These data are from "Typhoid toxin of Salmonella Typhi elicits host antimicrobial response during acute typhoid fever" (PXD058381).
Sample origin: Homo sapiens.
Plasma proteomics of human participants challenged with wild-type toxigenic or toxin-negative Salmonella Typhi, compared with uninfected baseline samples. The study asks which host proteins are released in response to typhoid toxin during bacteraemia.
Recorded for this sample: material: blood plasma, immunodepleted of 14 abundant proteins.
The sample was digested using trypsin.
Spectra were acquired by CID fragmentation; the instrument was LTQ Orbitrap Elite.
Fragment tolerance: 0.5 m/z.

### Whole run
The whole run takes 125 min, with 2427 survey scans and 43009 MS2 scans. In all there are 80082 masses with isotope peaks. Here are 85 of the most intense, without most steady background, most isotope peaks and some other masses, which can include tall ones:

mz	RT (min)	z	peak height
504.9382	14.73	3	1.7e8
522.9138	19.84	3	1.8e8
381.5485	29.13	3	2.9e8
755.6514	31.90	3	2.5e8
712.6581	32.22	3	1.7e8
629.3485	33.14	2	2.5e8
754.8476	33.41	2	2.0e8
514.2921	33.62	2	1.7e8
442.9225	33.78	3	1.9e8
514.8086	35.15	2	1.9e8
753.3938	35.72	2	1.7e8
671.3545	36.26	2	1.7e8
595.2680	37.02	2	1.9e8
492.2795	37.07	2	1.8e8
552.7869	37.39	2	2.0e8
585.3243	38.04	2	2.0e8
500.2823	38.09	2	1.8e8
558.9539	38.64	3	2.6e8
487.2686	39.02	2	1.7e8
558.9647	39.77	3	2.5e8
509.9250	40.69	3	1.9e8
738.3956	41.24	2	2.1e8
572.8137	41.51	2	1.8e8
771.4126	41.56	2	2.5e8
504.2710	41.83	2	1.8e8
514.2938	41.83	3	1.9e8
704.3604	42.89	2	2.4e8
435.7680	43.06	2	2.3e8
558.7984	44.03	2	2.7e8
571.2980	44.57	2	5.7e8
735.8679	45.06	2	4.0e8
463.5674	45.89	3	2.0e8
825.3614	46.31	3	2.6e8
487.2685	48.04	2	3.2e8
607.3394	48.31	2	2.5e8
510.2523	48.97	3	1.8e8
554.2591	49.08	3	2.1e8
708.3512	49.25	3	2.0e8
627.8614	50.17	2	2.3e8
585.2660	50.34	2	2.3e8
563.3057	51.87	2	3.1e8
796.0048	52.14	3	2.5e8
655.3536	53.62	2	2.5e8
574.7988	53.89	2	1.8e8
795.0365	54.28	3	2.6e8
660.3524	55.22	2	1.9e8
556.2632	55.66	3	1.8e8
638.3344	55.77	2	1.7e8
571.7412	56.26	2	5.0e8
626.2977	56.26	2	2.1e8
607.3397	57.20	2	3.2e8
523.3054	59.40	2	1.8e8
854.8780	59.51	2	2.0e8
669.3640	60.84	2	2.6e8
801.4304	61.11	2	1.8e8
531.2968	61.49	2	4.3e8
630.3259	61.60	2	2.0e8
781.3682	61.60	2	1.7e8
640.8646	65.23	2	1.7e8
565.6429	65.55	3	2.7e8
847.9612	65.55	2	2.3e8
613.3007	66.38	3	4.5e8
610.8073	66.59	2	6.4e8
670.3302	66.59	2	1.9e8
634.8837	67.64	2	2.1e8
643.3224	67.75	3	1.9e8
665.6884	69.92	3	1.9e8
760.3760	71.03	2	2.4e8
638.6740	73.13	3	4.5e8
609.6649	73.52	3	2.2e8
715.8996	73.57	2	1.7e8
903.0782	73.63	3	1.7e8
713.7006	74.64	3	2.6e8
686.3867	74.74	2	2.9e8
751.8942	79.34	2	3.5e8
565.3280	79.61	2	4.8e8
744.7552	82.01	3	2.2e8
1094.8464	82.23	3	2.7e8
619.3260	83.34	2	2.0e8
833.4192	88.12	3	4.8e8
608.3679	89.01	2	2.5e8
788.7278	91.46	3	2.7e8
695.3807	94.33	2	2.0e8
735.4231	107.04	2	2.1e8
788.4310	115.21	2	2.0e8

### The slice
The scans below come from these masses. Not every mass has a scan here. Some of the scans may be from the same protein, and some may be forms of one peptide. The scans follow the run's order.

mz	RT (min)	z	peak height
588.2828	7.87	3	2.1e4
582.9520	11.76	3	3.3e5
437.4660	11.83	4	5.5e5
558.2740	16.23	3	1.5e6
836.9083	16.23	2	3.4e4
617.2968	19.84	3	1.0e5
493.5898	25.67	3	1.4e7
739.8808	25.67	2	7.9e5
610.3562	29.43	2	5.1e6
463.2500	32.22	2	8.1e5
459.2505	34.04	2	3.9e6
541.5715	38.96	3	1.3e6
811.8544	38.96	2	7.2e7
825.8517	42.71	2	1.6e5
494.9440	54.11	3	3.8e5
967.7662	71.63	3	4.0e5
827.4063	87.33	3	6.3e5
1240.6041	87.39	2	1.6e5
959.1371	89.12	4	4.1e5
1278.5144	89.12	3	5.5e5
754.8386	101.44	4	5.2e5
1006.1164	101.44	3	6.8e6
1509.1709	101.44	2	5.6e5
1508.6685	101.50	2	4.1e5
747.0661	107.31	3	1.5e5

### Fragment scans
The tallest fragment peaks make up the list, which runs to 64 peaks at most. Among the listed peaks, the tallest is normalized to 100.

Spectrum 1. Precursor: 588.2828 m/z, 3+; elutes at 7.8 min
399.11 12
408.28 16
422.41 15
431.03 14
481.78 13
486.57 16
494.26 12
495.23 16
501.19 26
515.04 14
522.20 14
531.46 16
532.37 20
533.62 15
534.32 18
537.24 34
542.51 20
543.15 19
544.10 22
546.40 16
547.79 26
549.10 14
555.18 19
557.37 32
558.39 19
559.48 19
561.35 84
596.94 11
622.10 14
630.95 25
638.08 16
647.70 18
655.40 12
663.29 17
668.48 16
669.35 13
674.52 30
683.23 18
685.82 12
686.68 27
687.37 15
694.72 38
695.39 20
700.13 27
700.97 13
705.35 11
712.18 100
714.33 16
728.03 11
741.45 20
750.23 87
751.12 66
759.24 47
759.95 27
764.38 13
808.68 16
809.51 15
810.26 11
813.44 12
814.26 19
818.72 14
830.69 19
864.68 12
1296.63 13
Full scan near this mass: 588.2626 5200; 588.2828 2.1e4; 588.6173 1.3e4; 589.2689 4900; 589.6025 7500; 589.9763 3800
Rank 1: M(+15.99)VQQEC(+57.02)KHFQNLGK (95%)
Fragment ions:
399.11 12 ?
408.28 16 ?
422.41 15 y7^2
431.03 14 ?
481.78 13 ?
486.57 16 y8^2
494.26 12 ?
495.23 16 ?
501.19 26 ?
515.04 14 ?
522.20 14 ?
531.46 16 ?
532.37 20 ?
533.62 15 ?
534.32 18 ?
537.24 34 ?
542.51 20 ?
543.15 19 ?
544.10 22 ?
546.40 16 ?
547.79 26 ?
549.10 14 ?
555.18 19 ?
557.37 32 ?
558.39 19 ?
559.48 19 y5
561.35 84 ?
596.94 11 ?
622.10 14 ?
630.95 25 y10^2
638.08 16 ?
647.70 18 ?
655.40 12 ?
663.29 17 ?
668.48 16 ?
669.35 13 ?
674.52 30 ?
683.23 18 ?
685.82 12 ?
686.68 27 ?
687.37 15 ?
694.72 38 y11^2
695.39 20 ?
700.13 27 ?
700.97 13 ?
705.35 11 ?
712.18 100 ?
714.33 16 ?
728.03 11 ?
741.45 20 ?
750.23 87 ?
751.12 66 ?
759.24 47 y12^2
759.95 27 ?
764.38 13 ?
808.68 16 y13^2 or b13^2
809.51 15 ?
810.26 11 ?
813.44 12 ?
814.26 19 ?
818.72 14 ?
830.69 19 ?
864.68 12 ?
1296.63 13 ?

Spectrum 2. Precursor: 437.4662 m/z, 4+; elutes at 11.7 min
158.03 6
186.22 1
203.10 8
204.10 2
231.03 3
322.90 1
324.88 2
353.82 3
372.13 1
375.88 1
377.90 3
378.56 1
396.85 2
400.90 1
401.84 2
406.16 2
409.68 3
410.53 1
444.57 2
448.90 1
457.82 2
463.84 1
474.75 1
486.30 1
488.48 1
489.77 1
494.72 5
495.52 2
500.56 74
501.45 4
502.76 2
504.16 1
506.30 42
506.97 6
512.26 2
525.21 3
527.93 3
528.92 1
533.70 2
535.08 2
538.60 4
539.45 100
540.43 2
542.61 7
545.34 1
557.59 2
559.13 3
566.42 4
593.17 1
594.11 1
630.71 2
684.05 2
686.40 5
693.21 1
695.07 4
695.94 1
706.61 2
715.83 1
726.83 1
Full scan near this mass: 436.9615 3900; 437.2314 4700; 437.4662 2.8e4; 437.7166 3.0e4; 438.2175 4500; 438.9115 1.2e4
Compared with scan 1, the neutral mass is about 15.99 Da lighter. Recurring here: that scan's y5, y10^2 and y11^2.
Rank 1: MVQQEC(+57.02)KHFQNLGK (99%)
Fragment ions:
158.03 6 ?
186.22 1 ?
203.10 8 a2
204.10 2 ?
231.03 3 b2
322.90 1 ?
324.88 2 ?
353.82 3 ?
372.13 1 ?
375.88 1 ?
377.90 3 ?
378.56 1 ?
396.85 2 ?
400.90 1 ?
401.84 2 ?
406.16 2 ?
409.68 3 ?
410.53 1 ?
444.57 2 ?
448.90 1 ?
457.82 2 ?
463.84 1 ?
474.75 1 ?
486.30 1 ?
488.48 1 ?
489.77 1 ?
494.72 5 ?
495.52 2 ?
500.56 74 ?
501.45 4 ?
502.76 2 ?
504.16 1 ?
506.30 42 y12^3
506.97 6 ?
512.26 2 ?
525.21 3 ?
527.93 3 ?
528.92 1 ?
533.70 2 ?
535.08 2 ?
538.60 4 ?
539.45 100 y13^3
540.43 2 ?
542.61 7 ?
545.34 1 ?
557.59 2 ?
559.13 3 y5
566.42 4 y9^2
593.17 1 ?
594.11 1 ?
630.71 2 y10^2
684.05 2 ?
686.40 5 ?
693.21 1 ?
695.07 4 y11^2
695.94 1 ?
706.61 2 ?
715.83 1 ?
726.83 1 ?

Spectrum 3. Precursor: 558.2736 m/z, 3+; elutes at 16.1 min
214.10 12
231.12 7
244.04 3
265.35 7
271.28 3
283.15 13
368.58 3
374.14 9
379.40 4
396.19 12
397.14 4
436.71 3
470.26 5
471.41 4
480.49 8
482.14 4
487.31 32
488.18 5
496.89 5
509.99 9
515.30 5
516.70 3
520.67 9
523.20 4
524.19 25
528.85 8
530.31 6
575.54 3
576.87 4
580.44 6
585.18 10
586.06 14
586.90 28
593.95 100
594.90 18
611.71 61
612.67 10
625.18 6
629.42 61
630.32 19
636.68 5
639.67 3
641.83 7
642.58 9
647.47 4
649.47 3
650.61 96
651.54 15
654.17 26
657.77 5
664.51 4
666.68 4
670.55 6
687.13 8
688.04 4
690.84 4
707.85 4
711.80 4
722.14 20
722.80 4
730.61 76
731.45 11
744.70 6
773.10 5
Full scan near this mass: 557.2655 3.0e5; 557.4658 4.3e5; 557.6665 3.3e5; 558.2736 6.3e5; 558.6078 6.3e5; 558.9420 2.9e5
Rank 1: (+27.99)-GQC(+57.02)IINSNKDDRPK (85%)
Fragment ions:
214.10 12 b2
231.12 7 ?
244.04 3 ?
265.35 7 ?
271.28 3 ?
283.15 13 ?
368.58 3 ?
374.14 9 b3
379.40 4 ?
396.19 12 ?
397.14 4 ?
436.71 3 ?
470.26 5 ?
471.41 4 ?
480.49 8 ?
482.14 4 ?
487.31 32 b4
488.18 5 b4 M+1
496.89 5 ?
509.99 9 ?
515.30 5 y4
516.70 3 ?
520.67 9 ?
523.20 4 ?
524.19 25 ?
528.85 8 ?
530.31 6 ?
575.54 3 ?
576.87 4 ?
580.44 6 ?
585.18 10 ?
586.06 14 ?
586.90 28 ?
593.95 100 y10^2
594.90 18 ?
611.71 61 ?
612.67 10 ?
625.18 6 ?
629.42 61 ?
630.32 19 ?
636.68 5 ?
639.67 3 ?
641.83 7 ?
642.58 9 ?
647.47 4 ?
649.47 3 ?
650.61 96 y11^2
651.54 15 ?
654.17 26 ?
657.77 5 ?
664.51 4 ?
666.68 4 ?
670.55 6 ?
687.13 8 ?
688.04 4 ?
690.84 4 ?
707.85 4 ?
711.80 4 ?
722.14 20 ?
722.80 4 ?
730.61 76 y12^2
731.45 11 ?
744.70 6 ?
773.10 5 ?

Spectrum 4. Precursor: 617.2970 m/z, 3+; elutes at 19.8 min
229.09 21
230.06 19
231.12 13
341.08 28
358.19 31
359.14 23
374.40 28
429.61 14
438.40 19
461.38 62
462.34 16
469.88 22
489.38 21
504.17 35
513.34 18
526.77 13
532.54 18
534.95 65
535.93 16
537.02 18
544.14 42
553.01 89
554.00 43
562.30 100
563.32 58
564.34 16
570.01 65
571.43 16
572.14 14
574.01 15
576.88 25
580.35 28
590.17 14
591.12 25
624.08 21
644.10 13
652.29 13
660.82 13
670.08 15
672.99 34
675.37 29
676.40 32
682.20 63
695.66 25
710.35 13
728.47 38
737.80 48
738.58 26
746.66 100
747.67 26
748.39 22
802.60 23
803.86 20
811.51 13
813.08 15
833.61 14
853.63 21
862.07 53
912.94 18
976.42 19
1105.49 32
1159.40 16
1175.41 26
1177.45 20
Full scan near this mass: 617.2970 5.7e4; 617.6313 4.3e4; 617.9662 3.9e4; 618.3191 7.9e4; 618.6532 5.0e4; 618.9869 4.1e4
Rank 1: (+27.99)-DSQEEEKTEALTSAKR (75%) / DS(+27.99)QEEEKTEALTSAKR (10%)
Fragment ions for the first candidate:
229.09 21 ?
230.06 19 ?
231.12 13 ?
341.08 28 ?
358.19 31 ?
359.14 23 ?
374.40 28 y3
429.61 14 ?
438.40 19 y8^2
461.38 62 y4
462.34 16 y4 M+1
469.88 22 ?
489.38 21 ?
504.17 35 ?
513.34 18 ?
526.77 13 ?
532.54 18 ?
534.95 65 ?
535.93 16 ?
537.02 18 ?
544.14 42 ?
553.01 89 b9^2 or y10^2
554.00 43 ?
562.30 100 y5
563.32 58 ?
564.34 16 ?
570.01 65 y15^3
571.43 16 ?
572.14 14 ?
574.01 15 ?
576.88 25 ?
580.35 28 ?
590.17 14 ?
591.12 25 ?
624.08 21 ?
644.10 13 ?
652.29 13 ?
660.82 13 ?
670.08 15 ?
672.99 34 ?
675.37 29 y6
676.40 32 ?
682.20 63 y12^2
695.66 25 b12^2
710.35 13 ?
728.47 38 ?
737.80 48 ?
738.58 26 ?
746.66 100 y7 or y13^2
747.67 26 ?
748.39 22 ?
802.60 23 ?
803.86 20 ?
811.51 13 ?
813.08 15 ?
833.61 14 ?
853.63 21 ?
862.07 53 ?
912.94 18 ?
976.42 19 ?
1105.49 32 ?
1159.40 16 ?
1175.41 26 b10
1177.45 20 ?

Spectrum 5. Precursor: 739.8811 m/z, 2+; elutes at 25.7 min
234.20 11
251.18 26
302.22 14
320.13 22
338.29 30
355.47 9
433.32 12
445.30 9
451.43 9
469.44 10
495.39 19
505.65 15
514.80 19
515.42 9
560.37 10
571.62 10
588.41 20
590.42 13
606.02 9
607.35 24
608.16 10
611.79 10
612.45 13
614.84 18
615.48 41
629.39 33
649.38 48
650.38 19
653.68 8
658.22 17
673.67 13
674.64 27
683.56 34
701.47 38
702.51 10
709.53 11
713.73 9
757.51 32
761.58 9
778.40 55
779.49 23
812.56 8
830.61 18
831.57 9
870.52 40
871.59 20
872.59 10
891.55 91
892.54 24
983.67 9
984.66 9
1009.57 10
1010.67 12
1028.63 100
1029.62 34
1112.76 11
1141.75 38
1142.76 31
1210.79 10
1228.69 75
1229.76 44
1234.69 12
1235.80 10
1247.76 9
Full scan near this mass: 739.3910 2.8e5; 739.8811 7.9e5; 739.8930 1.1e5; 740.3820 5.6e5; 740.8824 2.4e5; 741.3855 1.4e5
Rank 1: LHSLHLEGSC(+57.02)LGR (99%)
Fragment ions:
234.20 11 ?
251.18 26 b2
302.22 14 ?
320.13 22 ?
338.29 30 b3
355.47 9 ?
433.32 12 b4-18
445.30 9 ?
451.43 9 b4
469.44 10 ?
495.39 19 ?
505.65 15 ?
514.80 19 y9^2
515.42 9 ?
560.37 10 a5
571.62 10 y10^2
588.41 20 b5
590.42 13 ?
606.02 9 ?
607.35 24 ?
608.16 10 ?
611.79 10 ?
612.45 13 ?
614.84 18 y11^2
615.48 41 ?
629.39 33 ?
649.38 48 y6
650.38 19 y6 M+1
653.68 8 ?
658.22 17 ?
673.67 13 ?
674.64 27 ?
683.56 34 y12^2
701.47 38 b6
702.51 10 b6 M+1
709.53 11 ?
713.73 9 ?
757.51 32 ?
761.58 9 ?
778.40 55 y7
779.49 23 y7 M+1
812.56 8 b7-18
830.61 18 b7
831.57 9 b7 M+1
870.52 40 ?
871.59 20 ?
872.59 10 ?
891.55 91 y8
892.54 24 y8 M+1
983.67 9 ?
984.66 9 ?
1009.57 10 ?
1010.67 12 ?
1028.63 100 y9
1029.62 34 y9 M+1
1112.76 11 ?
1141.75 38 y10
1142.76 31 y10 M+1
1210.79 10 ?
1228.69 75 y11
1229.76 44 y11 M+1
1234.69 12 ?
1235.80 10 ?
1247.76 9 b11

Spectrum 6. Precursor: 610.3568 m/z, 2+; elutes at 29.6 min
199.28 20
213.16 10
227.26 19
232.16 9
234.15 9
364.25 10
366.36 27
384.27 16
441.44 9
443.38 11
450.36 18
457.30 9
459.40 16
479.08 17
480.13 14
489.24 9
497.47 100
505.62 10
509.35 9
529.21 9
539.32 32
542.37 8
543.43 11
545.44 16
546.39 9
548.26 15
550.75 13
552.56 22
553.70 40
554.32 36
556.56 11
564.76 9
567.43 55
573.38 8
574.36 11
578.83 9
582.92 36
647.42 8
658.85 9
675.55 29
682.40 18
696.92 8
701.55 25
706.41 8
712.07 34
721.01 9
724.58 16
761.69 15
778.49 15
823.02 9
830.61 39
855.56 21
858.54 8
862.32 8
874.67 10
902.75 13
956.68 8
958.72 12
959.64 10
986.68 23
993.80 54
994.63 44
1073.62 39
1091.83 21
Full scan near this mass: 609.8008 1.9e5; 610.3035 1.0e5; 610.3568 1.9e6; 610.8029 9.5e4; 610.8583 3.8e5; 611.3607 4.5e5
Rank 1: LLYERPTLSK (99%)
Fragment ions:
199.28 20 a2
213.16 10 ?
227.26 19 b2
232.16 9 ?
234.15 9 y2
364.25 10 ?
366.36 27 ?
384.27 16 ?
441.44 9 ?
443.38 11 ?
450.36 18 ?
457.30 9 ?
459.40 16 ?
479.08 17 ?
480.13 14 ?
489.24 9 ?
497.47 100 y8^2
505.62 10 ?
509.35 9 ?
529.21 9 ?
539.32 32 ?
542.37 8 ?
543.43 11 ?
545.44 16 y5
546.39 9 ?
548.26 15 ?
550.75 13 ?
552.56 22 ?
553.70 40 ?
554.32 36 ?
556.56 11 ?
564.76 9 ?
567.43 55 ?
573.38 8 ?
574.36 11 ?
578.83 9 ?
582.92 36 ?
647.42 8 ?
658.85 9 ?
675.55 29 b5
682.40 18 ?
696.92 8 ?
701.55 25 y6
706.41 8 ?
712.07 34 ?
721.01 9 ?
724.58 16 ?
761.69 15 ?
778.49 15 ?
823.02 9 ?
830.61 39 y7
855.56 21 b7-18
858.54 8 ?
862.32 8 ?
874.67 10 ?
902.75 13 ?
956.68 8 ?
958.72 12 a8
959.64 10 ?
986.68 23 b8
993.80 54 y8
994.63 44 ?
1073.62 39 b9
1091.83 21 ?

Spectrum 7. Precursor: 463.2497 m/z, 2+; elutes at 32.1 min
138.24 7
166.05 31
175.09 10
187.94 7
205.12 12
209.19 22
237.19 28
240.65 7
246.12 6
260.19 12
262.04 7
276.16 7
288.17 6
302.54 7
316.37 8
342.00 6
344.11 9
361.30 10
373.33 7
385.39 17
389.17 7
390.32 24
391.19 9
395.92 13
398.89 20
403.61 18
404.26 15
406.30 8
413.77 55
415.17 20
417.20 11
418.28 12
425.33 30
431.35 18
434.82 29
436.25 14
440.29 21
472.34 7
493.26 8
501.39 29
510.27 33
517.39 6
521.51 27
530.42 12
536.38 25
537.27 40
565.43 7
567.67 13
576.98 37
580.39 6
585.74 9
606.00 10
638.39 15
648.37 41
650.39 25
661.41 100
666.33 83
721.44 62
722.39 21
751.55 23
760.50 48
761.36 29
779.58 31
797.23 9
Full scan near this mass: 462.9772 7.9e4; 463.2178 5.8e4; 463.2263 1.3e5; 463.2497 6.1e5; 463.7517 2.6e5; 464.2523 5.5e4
Rank 1: (+27.99)-HVC(+57.02)GALLK (90%)
Fragment ions:
138.24 7 a1
166.05 31 b1
175.09 10 ?
187.94 7 ?
205.12 12 ?
209.19 22 ?
237.19 28 a2
240.65 7 ?
246.12 6 ?
260.19 12 y2
262.04 7 ?
276.16 7 ?
288.17 6 ?
302.54 7 ?
316.37 8 ?
342.00 6 ?
344.11 9 ?
361.30 10 ?
373.33 7 y3
385.39 17 ?
389.17 7 ?
390.32 24 ?
391.19 9 ?
395.92 13 ?
398.89 20 ?
403.61 18 ?
404.26 15 ?
406.30 8 ?
413.77 55 ?
415.17 20 ?
417.20 11 ?
418.28 12 ?
425.33 30 b3
431.35 18 ?
434.82 29 ?
436.25 14 ?
440.29 21 ?
472.34 7 ?
493.26 8 ?
501.39 29 y5
510.27 33 ?
517.39 6 ?
521.51 27 ?
530.42 12 ?
536.38 25 ?
537.27 40 ?
565.43 7 ?
567.67 13 ?
576.98 37 ?
580.39 6 ?
585.74 9 ?
606.00 10 ?
638.39 15 a6
648.37 41 b6-18
650.39 25 ?
661.41 100 y6
666.33 83 b6
721.44 62 ?
722.39 21 ?
751.55 23 ?
760.50 48 y7
761.36 29 y7 M+1
779.58 31 b7
797.23 9 ?

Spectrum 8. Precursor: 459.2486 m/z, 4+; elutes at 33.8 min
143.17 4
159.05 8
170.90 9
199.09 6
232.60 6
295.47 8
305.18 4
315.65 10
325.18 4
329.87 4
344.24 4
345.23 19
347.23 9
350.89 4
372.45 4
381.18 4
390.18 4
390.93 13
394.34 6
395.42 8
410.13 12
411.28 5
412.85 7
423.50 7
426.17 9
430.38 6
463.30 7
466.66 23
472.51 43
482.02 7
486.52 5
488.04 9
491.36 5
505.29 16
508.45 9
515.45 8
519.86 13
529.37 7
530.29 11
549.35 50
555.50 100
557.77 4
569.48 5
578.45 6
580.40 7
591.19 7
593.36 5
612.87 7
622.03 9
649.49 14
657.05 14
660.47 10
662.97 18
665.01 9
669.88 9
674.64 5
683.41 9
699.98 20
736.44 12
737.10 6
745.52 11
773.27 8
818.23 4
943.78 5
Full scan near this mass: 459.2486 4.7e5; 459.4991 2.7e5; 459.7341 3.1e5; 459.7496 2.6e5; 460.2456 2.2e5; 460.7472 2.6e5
Rank 1: GLGKLHSLHLEGSC(+57.02)LGR (95%)
Fragment ions:
143.17 4 a2
159.05 8 ?
170.90 9 ?
199.09 6 ?
232.60 6 ?
295.47 8 ?
305.18 4 ?
315.65 10 ?
325.18 4 ?
329.87 4 ?
344.24 4 ?
345.23 19 y3
347.23 9 b7^2 or b10-18^3
350.89 4 ?
372.45 4 ?
381.18 4 ?
390.18 4 ?
390.93 13 ?
394.34 6 ?
395.42 8 ?
410.13 12 ?
411.28 5 ?
412.85 7 ?
423.50 7 ?
426.17 9 ?
430.38 6 ?
463.30 7 ?
466.66 23 ?
472.51 43 b9^2
482.02 7 ?
486.52 5 ?
488.04 9 ?
491.36 5 ?
505.29 16 y4
508.45 9 ?
515.45 8 ?
519.86 13 b10-18^2
529.37 7 ?
530.29 11 ?
549.35 50 y15-18^3
555.50 100 y15^3
557.77 4 ?
569.48 5 ?
578.45 6 ?
580.40 7 ?
591.19 7 ?
593.36 5 ?
612.87 7 ?
622.03 9 b12^2
649.49 14 y6
657.05 14 ?
660.47 10 ?
662.97 18 ?
665.01 9 ?
669.88 9 ?
674.64 5 ?
683.41 9 y12^2
699.98 20 ?
736.44 12 b14-18^2
737.10 6 ?
745.52 11 b14^2
773.27 8 ?
818.23 4 ?
943.78 5 ?

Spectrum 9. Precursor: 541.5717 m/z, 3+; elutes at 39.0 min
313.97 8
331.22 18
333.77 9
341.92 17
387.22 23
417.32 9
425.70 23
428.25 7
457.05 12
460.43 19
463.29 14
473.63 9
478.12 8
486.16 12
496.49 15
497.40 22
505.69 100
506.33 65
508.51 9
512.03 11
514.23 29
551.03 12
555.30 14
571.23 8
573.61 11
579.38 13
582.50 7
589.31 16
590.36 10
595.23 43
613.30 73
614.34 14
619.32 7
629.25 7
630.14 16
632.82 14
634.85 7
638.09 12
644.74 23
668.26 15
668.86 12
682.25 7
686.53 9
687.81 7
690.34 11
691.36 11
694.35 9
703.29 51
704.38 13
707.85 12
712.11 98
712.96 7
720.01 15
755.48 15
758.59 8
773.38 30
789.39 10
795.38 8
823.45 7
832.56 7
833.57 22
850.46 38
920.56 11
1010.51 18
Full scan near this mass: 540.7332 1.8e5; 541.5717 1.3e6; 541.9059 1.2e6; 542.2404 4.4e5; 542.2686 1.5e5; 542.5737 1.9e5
Rank 1: AESPEVC(+57.02)FNEESPK (99%)
Fragment ions:
313.97 8 ?
331.22 18 y3
333.77 9 ?
341.92 17 ?
387.22 23 b7^2
417.32 9 ?
425.70 23 y7^2
428.25 7 ?
457.05 12 ?
460.43 19 ?
463.29 14 ?
473.63 9 ?
478.12 8 ?
486.16 12 ?
496.49 15 ?
497.40 22 ?
505.69 100 y8^2
506.33 65 ?
508.51 9 ?
512.03 11 ?
514.23 29 b5
551.03 12 ?
555.30 14 y9^2
571.23 8 y5-18
573.61 11 ?
579.38 13 ?
582.50 7 b10^2
589.31 16 y5
590.36 10 ?
595.23 43 b6-18
613.30 73 b6
614.34 14 b6 M+1
619.32 7 ?
629.25 7 ?
630.14 16 ?
632.82 14 ?
634.85 7 ?
638.09 12 ?
644.74 23 ?
668.26 15 y11^2
668.86 12 ?
682.25 7 ?
686.53 9 ?
687.81 7 ?
690.34 11 b12^2
691.36 11 ?
694.35 9 ?
703.29 51 y6
704.38 13 y6 M+1
707.85 12 ?
712.11 98 y12^2
712.96 7 ?
720.01 15 ?
755.48 15 ?
758.59 8 ?
773.38 30 b7
789.39 10 ?
795.38 8 ?
823.45 7 ?
832.56 7 ?
833.57 22 ?
850.46 38 y7
920.56 11 ?
1010.51 18 y8

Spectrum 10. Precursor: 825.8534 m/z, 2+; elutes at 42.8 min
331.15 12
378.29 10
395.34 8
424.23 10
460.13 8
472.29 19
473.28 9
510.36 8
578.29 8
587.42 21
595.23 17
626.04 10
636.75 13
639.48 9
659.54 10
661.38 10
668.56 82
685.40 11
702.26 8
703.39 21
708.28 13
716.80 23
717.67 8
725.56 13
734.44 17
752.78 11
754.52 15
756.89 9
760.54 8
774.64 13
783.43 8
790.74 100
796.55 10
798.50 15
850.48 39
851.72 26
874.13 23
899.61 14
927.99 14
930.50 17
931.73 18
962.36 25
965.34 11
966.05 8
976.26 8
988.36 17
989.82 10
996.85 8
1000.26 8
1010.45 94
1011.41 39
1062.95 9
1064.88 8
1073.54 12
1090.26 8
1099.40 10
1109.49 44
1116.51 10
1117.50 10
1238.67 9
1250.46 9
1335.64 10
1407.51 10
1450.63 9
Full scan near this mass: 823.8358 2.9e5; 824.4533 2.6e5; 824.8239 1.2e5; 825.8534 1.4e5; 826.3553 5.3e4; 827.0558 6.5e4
Compared with scan 9, the neutral mass is about 28.00 Da heavier. Shared peaks include scan 9's y3, y6, y7, y8 and y11^2.
Rank 1: AES(+27.99)PEVC(+57.02)FNEESPK (85%)
Fragment ions:
331.15 12 y3
378.29 10 ?
395.34 8 b4-18
424.23 10 ?
460.13 8 y4
472.29 19 ?
473.28 9 ?
510.36 8 ?
578.29 8 ?
587.42 21 ?
595.23 17 ?
626.04 10 ?
636.75 13 ?
639.48 9 ?
659.54 10 ?
661.38 10 ?
668.56 82 y11^2
685.40 11 y6-18
702.26 8 ?
703.39 21 y6
708.28 13 ?
716.80 23 ?
717.67 8 ?
725.56 13 ?
734.44 17 ?
752.78 11 ?
754.52 15 ?
756.89 9 ?
760.54 8 ?
774.64 13 ?
783.43 8 b7-18
790.74 100 y13^2
796.55 10 ?
798.50 15 ?
850.48 39 y7
851.72 26 ?
874.13 23 ?
899.61 14 ?
927.99 14 ?
930.50 17 b8-18
931.73 18 ?
962.36 25 ?
965.34 11 ?
966.05 8 ?
976.26 8 ?
988.36 17 ?
989.82 10 ?
996.85 8 ?
1000.26 8 ?
1010.45 94 y8
1011.41 39 y8 M+1
1062.95 9 ?
1064.88 8 ?
1073.54 12 ?
1090.26 8 ?
1099.40 10 ?
1109.49 44 y9
1116.51 10 ?
1117.50 10 ?
1238.67 9 y10
1250.46 9 ?
1335.64 10 y11
1407.51 10 b12
1450.63 9 y12

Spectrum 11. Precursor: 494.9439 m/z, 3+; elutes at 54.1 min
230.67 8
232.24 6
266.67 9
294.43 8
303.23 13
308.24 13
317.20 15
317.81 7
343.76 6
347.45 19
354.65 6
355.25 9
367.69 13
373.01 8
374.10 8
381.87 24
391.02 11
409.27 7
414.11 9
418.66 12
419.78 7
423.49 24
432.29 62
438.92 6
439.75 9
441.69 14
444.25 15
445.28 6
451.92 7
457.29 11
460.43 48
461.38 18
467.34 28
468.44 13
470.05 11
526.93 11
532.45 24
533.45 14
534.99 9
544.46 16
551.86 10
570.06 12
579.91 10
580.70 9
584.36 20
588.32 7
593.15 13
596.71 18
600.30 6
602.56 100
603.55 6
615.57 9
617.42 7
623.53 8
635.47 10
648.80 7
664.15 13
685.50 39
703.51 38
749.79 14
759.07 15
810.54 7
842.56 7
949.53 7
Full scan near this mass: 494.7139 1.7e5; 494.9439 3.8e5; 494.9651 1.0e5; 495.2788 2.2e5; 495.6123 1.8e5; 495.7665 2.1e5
Rank 1: (+27.99)-IRPHTFTGLSGLR (75%)
Fragment ions:
230.67 8 ?
232.24 6 ?
266.67 9 ?
294.43 8 ?
303.23 13 ?
308.24 13 ?
317.20 15 ?
317.81 7 ?
343.76 6 ?
347.45 19 ?
354.65 6 ?
355.25 9 ?
367.69 13 ?
373.01 8 ?
374.10 8 ?
381.87 24 ?
391.02 11 b6^2
409.27 7 ?
414.11 9 ?
418.66 12 ?
419.78 7 ?
423.49 24 ?
432.29 62 y4
438.92 6 ?
439.75 9 ?
441.69 14 b7^2
444.25 15 ?
445.28 6 ?
451.92 7 ?
457.29 11 ?
460.43 48 ?
461.38 18 ?
467.34 28 ?
468.44 13 ?
470.05 11 b8^2
526.93 11 ?
532.45 24 b4
533.45 14 ?
534.99 9 ?
544.46 16 ?
551.86 10 ?
570.06 12 b10^2
579.91 10 ?
580.70 9 ?
584.36 20 ?
588.32 7 ?
593.15 13 ?
596.71 18 ?
600.30 6 ?
602.56 100 y6
603.55 6 y6 M+1
615.57 9 ?
617.42 7 ?
623.53 8 ?
635.47 10 ?
648.80 7 ?
664.15 13 ?
685.50 39 ?
703.51 38 y7
749.79 14 ?
759.07 15 ?
810.54 7 ?
842.56 7 ?
949.53 7 ?

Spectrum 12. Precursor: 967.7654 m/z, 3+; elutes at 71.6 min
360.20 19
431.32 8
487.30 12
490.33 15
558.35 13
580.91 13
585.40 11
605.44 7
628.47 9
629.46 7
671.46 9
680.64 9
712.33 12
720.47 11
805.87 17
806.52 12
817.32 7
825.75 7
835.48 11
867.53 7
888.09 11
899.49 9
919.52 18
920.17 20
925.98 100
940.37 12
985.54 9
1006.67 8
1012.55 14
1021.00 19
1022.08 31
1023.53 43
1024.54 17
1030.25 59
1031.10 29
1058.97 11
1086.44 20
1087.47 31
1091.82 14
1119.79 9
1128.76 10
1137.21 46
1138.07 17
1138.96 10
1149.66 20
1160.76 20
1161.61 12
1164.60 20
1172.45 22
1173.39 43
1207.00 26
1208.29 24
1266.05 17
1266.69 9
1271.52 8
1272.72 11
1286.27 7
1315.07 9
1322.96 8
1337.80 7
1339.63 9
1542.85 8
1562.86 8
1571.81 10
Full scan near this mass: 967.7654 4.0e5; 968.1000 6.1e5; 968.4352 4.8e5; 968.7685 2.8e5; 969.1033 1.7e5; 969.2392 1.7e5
Rank 1: (+27.99)-VPFDAATLHTSTAMAAQHGMDDDGTGQK (80%)
Fragment ions:
360.20 19 ?
431.32 8 ?
487.30 12 b4
490.33 15 y5
558.35 13 b5
580.91 13 y11^2
585.40 11 ?
605.44 7 y6
628.47 9 ?
629.46 7 ?
671.46 9 ?
680.64 9 y13^2
712.33 12 b7-18
720.47 11 y7
805.87 17 y24^3
806.52 12 ?
817.32 7 ?
825.75 7 b8-18
835.48 11 y8
867.53 7 y17^2
888.09 11 ?
899.49 9 ?
919.52 18 ?
920.17 20 ?
925.98 100 ?
940.37 12 b18^2
985.54 9 ?
1006.67 8 y10-17
1012.55 14 ?
1021.00 19 ?
1022.08 31 ?
1023.53 43 y10
1024.54 17 y10 M+1
1030.25 59 y20^2
1031.10 29 ?
1058.97 11 ?
1086.44 20 y21^2
1087.47 31 ?
1091.82 14 b21^2
1119.79 9 ?
1128.76 10 ?
1137.21 46 y22^2
1138.07 17 ?
1138.96 10 ?
1149.66 20 ?
1160.76 20 y11
1161.61 12 y11 M+1
1164.60 20 ?
1172.45 22 y23^2
1173.39 43 ?
1207.00 26 b23^2
1208.29 24 y24^2
1266.05 17 ?
1266.69 9 ?
1271.52 8 y12-17
1272.72 11 ?
1286.27 7 ?
1315.07 9 ?
1322.96 8 b13-18
1337.80 7 ?
1339.63 9 ?
1542.85 8 b15
1562.86 8 ?
1571.81 10 ?

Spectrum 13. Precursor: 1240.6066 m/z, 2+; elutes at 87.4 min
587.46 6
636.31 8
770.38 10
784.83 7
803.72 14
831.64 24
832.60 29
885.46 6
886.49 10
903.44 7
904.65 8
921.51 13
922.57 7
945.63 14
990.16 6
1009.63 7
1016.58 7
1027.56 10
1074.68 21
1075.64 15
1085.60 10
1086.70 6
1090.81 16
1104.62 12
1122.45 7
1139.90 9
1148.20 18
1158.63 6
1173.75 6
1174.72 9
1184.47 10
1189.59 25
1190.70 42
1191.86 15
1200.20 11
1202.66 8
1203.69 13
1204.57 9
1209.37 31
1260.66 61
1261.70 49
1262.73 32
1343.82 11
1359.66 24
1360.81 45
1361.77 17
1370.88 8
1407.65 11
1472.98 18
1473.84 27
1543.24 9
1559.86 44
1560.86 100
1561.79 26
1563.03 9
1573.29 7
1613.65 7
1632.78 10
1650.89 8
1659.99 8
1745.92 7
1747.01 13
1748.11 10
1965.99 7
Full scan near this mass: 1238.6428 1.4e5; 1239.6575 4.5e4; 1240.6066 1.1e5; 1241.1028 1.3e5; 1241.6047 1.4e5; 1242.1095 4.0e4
Rank 1: VSN(+0.98)GAGTM(+15.99)SVSLVADENPFAQGALK (95%)
Fragment ions:
587.46 6 y6
636.31 8 ?
770.38 10 ?
784.83 7 ?
803.72 14 ?
831.64 24 y8
832.60 29 ?
885.46 6 ?
886.49 10 ?
903.44 7 b10-18
904.65 8 b10-17
921.51 13 b10
922.57 7 b10 M+1
945.63 14 y9
990.16 6 ?
1009.63 7 ?
1016.58 7 ?
1027.56 10 ?
1074.68 21 y10
1075.64 15 y10 M+1
1085.60 10 ?
1086.70 6 ?
1090.81 16 ?
1104.62 12 b12-17
1122.45 7 ?
1139.90 9 ?
1148.20 18 ?
1158.63 6 ?
1173.75 6 ?
1174.72 9 ?
1184.47 10 ?
1189.59 25 y11
1190.70 42 ?
1191.86 15 ?
1200.20 11 ?
1202.66 8 b13-18
1203.69 13 b13-17
1204.57 9 b13-17 M+1
1209.37 31 ?
1260.66 61 y12
1261.70 49 y12 M+1
1262.73 32 ?
1343.82 11 ?
1359.66 24 y13
1360.81 45 ?
1361.77 17 ?
1370.88 8 ?
1407.65 11 ?
1472.98 18 y14
1473.84 27 ?
1543.24 9 ?
1559.86 44 y15
1560.86 100 ?
1561.79 26 ?
1563.03 9 ?
1573.29 7 ?
1613.65 7 ?
1632.78 10 b17-17
1650.89 8 ?
1659.99 8 ?
1745.92 7 y17
1747.01 13 b18
1748.11 10 b18 M+1
1965.99 7 ?

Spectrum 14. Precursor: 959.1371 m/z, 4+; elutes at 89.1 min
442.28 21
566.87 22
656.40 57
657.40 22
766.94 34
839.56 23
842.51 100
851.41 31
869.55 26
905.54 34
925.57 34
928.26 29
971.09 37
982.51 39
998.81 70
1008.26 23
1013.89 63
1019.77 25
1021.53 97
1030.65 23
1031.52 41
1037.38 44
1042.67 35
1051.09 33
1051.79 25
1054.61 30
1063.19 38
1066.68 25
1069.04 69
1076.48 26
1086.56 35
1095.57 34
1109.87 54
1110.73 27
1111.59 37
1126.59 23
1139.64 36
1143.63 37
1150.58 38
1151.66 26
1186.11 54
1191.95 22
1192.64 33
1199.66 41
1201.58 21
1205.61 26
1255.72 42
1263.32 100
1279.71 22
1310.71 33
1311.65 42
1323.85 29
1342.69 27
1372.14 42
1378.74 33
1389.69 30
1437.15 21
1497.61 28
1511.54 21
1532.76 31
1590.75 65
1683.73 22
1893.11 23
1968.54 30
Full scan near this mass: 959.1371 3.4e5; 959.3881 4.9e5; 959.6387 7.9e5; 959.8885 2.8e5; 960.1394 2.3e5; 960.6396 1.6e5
Rank 1: ADPGTPGEAEGPAC(+57.02)PAAC(+57.02)VC(+57.02)SYDDDADELSVFC(+57.02)SSR (90%)
Fragment ions:
442.28 21 b5
566.87 22 ?
656.40 57 y5
657.40 22 y5 M+1
766.94 34 ?
839.56 23 ?
842.51 100 y7
851.41 31 ?
869.55 26 ?
905.54 34 ?
925.57 34 b10
928.26 29 ?
971.09 37 ?
982.51 39 b11
998.81 70 ?
1008.26 23 ?
1013.89 63 ?
1019.77 25 b21-18^2
1021.53 97 ?
1030.65 23 ?
1031.52 41 ?
1037.38 44 ?
1042.67 35 ?
1051.09 33 ?
1051.79 25 ?
1054.61 30 ?
1063.19 38 y18^2
1066.68 25 y9-18
1069.04 69 ?
1076.48 26 ?
1086.56 35 ?
1095.57 34 ?
1109.87 54 b22^2
1110.73 27 ?
1111.59 37 ?
1126.59 23 ?
1139.64 36 ?
1143.63 37 ?
1150.58 38 b13
1151.66 26 b13 M+1
1186.11 54 ?
1191.95 22 ?
1192.64 33 ?
1199.66 41 y10
1201.58 21 ?
1205.61 26 ?
1255.72 42 ?
1263.32 100 ?
1279.71 22 ?
1310.71 33 b14
1311.65 42 ?
1323.85 29 ?
1342.69 27 y23^2
1372.14 42 ?
1378.74 33 ?
1389.69 30 b15-18
1437.15 21 ?
1497.61 28 ?
1511.54 21 ?
1532.76 31 ?
1590.75 65 ?
1683.73 22 ?
1893.11 23 ?
1968.54 30 ?

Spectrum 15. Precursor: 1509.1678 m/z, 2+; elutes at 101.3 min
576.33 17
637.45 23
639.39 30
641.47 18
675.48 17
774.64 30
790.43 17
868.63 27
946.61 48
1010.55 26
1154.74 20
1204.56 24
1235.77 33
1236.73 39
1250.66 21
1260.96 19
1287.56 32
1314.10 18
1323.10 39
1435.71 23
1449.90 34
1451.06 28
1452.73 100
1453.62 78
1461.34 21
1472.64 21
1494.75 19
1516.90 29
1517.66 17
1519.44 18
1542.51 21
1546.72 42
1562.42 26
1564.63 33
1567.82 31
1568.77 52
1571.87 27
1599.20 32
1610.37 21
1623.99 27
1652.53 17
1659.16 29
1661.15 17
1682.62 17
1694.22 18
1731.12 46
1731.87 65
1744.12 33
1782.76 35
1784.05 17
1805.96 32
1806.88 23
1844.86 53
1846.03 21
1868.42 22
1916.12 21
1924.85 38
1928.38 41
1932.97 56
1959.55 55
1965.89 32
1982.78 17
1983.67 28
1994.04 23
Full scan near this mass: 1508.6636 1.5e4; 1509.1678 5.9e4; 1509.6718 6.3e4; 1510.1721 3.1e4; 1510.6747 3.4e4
Rank 1: ELISLVEDVSSNYDGC(+57.02)C(+57.02)EGDVVQC(+57.02)IR isolated at M+1 (45%) / ELISLVEDVSSN(+0.98)YDGC(+57.02)C(+57.02)EGDVVQC(+57.02)IR (15%)
Fragment ions for the first candidate:
576.33 17 y4
637.45 23 b6-18
639.39 30 ?
641.47 18 ?
675.48 17 y5
774.64 30 y6
790.43 17 ?
868.63 27 ?
946.61 48 y8
1010.55 26 ?
1154.74 20 b11-18
1204.56 24 ?
1235.77 33 y10
1236.73 39 ?
1250.66 21 ?
1260.96 19 ?
1287.56 32 y22^2
1314.10 18 ?
1323.10 39 ?
1435.71 23 y12-17
1449.90 34 b13
1451.06 28 b13 M+1
1452.73 100 y12
1453.62 78 y12 M+1
1461.34 21 ?
1472.64 21 ?
1494.75 19 ?
1516.90 29 ?
1517.66 17 ?
1519.44 18 ?
1542.51 21 ?
1546.72 42 ?
1562.42 26 ?
1564.63 33 ?
1567.82 31 y13
1568.77 52 ?
1571.87 27 ?
1599.20 32 ?
1610.37 21 ?
1623.99 27 ?
1652.53 17 ?
1659.16 29 ?
1661.15 17 ?
1682.62 17 ?
1694.22 18 ?
1731.12 46 ?
1731.87 65 ?
1744.12 33 ?
1782.76 35 ?
1784.05 17 ?
1805.96 32 ?
1806.88 23 ?
1844.86 53 y15
1846.03 21 y15 M+1
1868.42 22 ?
1916.12 21 ?
1924.85 38 ?
1928.38 41 ?
1932.97 56 ?
1959.55 55 ?
1965.89 32 ?
1982.78 17 ?
1983.67 28 ?
1994.04 23 ?

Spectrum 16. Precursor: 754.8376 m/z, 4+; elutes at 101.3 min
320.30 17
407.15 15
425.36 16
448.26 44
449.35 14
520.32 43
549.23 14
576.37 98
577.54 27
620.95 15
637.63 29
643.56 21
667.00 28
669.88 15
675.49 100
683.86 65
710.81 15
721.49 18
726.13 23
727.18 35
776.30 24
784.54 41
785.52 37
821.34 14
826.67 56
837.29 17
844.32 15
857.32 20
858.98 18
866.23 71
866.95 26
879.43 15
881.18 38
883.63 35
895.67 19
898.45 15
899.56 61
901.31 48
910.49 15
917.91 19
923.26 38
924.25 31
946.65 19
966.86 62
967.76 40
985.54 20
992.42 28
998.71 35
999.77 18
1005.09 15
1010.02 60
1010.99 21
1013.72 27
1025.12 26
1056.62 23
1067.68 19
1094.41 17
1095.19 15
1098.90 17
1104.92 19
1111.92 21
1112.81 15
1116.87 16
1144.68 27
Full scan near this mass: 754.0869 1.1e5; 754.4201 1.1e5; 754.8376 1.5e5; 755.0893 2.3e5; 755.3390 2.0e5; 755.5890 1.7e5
Rank 1: ELISLVEDVSSNYDGC(+57.02)C(+57.02)EGDVVQC(+57.02)IR (90%)
Fragment ions:
320.30 17 ?
407.15 15 ?
425.36 16 b4-18
448.26 44 y3
449.35 14 y3 M+1
520.32 43 ?
549.23 14 ?
576.37 98 y4
577.54 27 y4 M+1
620.95 15 ?
637.63 29 ?
643.56 21 ?
667.00 28 ?
669.88 15 ?
675.49 100 y5
683.86 65 ?
710.81 15 ?
721.49 18 ?
726.13 23 ?
727.18 35 ?
776.30 24 ?
784.54 41 b7 or y13^2
785.52 37 ?
821.34 14 ?
826.67 56 ?
837.29 17 ?
844.32 15 ?
857.32 20 ?
858.98 18 ?
866.23 71 y14^2
866.95 26 ?
879.43 15 ?
881.18 38 ?
883.63 35 ?
895.67 19 ?
898.45 15 ?
899.56 61 b8
901.31 48 ?
910.49 15 ?
917.91 19 ?
923.26 38 y15^2
924.25 31 ?
946.65 19 y8
966.86 62 y16^2
967.76 40 ?
985.54 20 ?
992.42 28 ?
998.71 35 b9
999.77 18 b9 M+1
1005.09 15 ?
1010.02 60 y17^2
1010.99 21 ?
1013.72 27 ?
1025.12 26 ?
1056.62 23 ?
1067.68 19 b10-18
1094.41 17 ?
1095.19 15 ?
1098.90 17 ?
1104.92 19 ?
1111.92 21 ?
1112.81 15 ?
1116.87 16 ?
1144.68 27 a11

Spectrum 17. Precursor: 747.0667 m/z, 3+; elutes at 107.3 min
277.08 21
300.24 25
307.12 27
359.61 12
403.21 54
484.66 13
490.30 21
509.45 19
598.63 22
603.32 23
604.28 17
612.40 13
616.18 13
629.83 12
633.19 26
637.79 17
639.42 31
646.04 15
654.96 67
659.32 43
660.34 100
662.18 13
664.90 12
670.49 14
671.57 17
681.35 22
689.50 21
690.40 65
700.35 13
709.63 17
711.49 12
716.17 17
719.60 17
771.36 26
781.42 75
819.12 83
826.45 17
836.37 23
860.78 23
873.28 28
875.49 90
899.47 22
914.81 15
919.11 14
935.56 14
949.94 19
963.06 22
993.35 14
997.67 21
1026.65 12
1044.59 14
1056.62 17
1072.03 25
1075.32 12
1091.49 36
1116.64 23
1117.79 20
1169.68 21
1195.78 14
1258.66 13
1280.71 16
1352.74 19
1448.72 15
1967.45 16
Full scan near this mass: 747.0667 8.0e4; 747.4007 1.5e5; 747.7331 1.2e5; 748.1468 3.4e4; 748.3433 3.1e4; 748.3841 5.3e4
Rank 1: (+27.99)-SLALGTFAHTPALASLGLSNNR (35%)
Fragment ions:
277.08 21 ?
300.24 25 b3
307.12 27 ?
359.61 12 ?
403.21 54 y3
484.66 13 y14^3
490.30 21 y4
509.45 19 ?
598.63 22 ?
603.32 23 y5
604.28 17 ?
612.40 13 ?
616.18 13 ?
629.83 12 ?
633.19 26 ?
637.79 17 ?
639.42 31 ?
646.04 15 b13-18^2
654.96 67 b13^2
659.32 43 ?
660.34 100 y6
662.18 13 ?
664.90 12 ?
670.49 14 ?
671.57 17 ?
681.35 22 b14-18^2
689.50 21 ?
690.40 65 b14^2
700.35 13 b7-18
709.63 17 ?
711.49 12 ?
716.17 17 ?
719.60 17 ?
771.36 26 b8-18
781.42 75 b16-18^2
819.12 83 b17^2
826.45 17 ?
836.37 23 ?
860.78 23 ?
873.28 28 ?
875.49 90 b18^2
899.47 22 ?
914.81 15 ?
919.11 14 b19^2
935.56 14 ?
949.94 19 ?
963.06 22 ?
993.35 14 ?
997.67 21 ?
1026.65 12 y10-18
1044.59 14 y10
1056.62 17 ?
1072.03 25 ?
1075.32 12 ?
1091.49 36 ?
1116.64 23 ?
1117.79 20 ?
1169.68 21 ?
1195.78 14 ?
1258.66 13 ?
1280.71 16 ?
1352.74 19 ?
1448.72 15 b15-18
1967.45 16 ?

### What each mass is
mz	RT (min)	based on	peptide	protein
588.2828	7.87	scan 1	M(+15.99)VQQEC(+57.02)KHFQNLGK	AFM
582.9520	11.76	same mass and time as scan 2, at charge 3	MVQQEC(+57.02)KHFQNLGK	AFM
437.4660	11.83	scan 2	MVQQEC(+57.02)KHFQNLGK	AFM
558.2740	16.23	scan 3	(+27.99)-GQC(+57.02)IINSNKDDRPK	AFM
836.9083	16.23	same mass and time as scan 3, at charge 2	(+27.99)-GQC(+57.02)IINSNKDDRPK	AFM
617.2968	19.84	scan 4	(+27.99)-DSQEEEKTEALTSAKR (site uncertain)	GSN
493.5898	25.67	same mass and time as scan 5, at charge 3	LHSLHLEGSC(+57.02)LGR	IGFALS
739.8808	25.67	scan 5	LHSLHLEGSC(+57.02)LGR	IGFALS
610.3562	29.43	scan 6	LLYERPTLSK	BTD
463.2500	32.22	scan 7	(+27.99)-HVC(+57.02)GALLK	AFM
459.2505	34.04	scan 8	GLGKLHSLHLEGSC(+57.02)LGR	IGFALS
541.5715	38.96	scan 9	AESPEVC(+57.02)FNEESPK	AFM
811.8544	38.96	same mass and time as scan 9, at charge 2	AESPEVC(+57.02)FNEESPK	AFM
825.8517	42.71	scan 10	AES(+27.99)PEVC(+57.02)FNEESPK	AFM
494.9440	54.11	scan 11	(+27.99)-IRPHTFTGLSGLR (uncertain)	IGFALS, if the peptide is right
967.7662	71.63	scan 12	(+27.99)-VPFDAATLHTSTAMAAQHGMDDDGTGQK (uncertain)	GSN, if the peptide is right
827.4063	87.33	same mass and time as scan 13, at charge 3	VSN(+0.98)GAGTM(+15.99)SVSLVADENPFAQGALK	GSN
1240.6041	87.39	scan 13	VSN(+0.98)GAGTM(+15.99)SVSLVADENPFAQGALK	GSN
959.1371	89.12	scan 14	ADPGTPGEAEGPAC(+57.02)PAAC(+57.02)VC(+57.02)SYDDDADELSVFC(+57.02)SSR	IGFALS
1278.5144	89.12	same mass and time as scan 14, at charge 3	ADPGTPGEAEGPAC(+57.02)PAAC(+57.02)VC(+57.02)SYDDDADELSVFC(+57.02)SSR	IGFALS
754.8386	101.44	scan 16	ELISLVEDVSSNYDGC(+57.02)C(+57.02)EGDVVQC(+57.02)IR	AFM
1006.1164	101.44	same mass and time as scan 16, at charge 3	ELISLVEDVSSNYDGC(+57.02)C(+57.02)EGDVVQC(+57.02)IR	AFM
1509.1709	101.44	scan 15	ELISLVEDVSSNYDGC(+57.02)C(+57.02)EGDVVQC(+57.02)IR isolated at M+1 (only a guess)	AFM, if the peptide is right
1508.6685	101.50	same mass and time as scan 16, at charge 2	ELISLVEDVSSNYDGC(+57.02)C(+57.02)EGDVVQC(+57.02)IR	AFM
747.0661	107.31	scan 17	(+27.99)-SLALGTFAHTPALASLGLSNNR (only a guess)	IGFALS, if the peptide is right

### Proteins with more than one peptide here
- Scans 1, 2, 3, 7, 9, 10 and 16: 5 peptides of Afamin (AFM, P43652). These scans cover residues 222-229, 254-279, 311-324, 411-424 and 583-596 of its 599 residues. Scan 15 may belong here too.
- Scans 4 and 13: 2 peptides of Gelsolin (GSN, P06396). These scans cover residues 303-327 and 714-729 of its 782 residues. Scan 12 may belong here too.
- Scans 5, 8 and 14: 3 peptides of Insulin-like growth factor-binding protein complex acid labile subunit (IGFALS, P35858). These scans cover residues 28-63 and 384-400 of its 605 residues. Scans 11 and 17 may belong here too.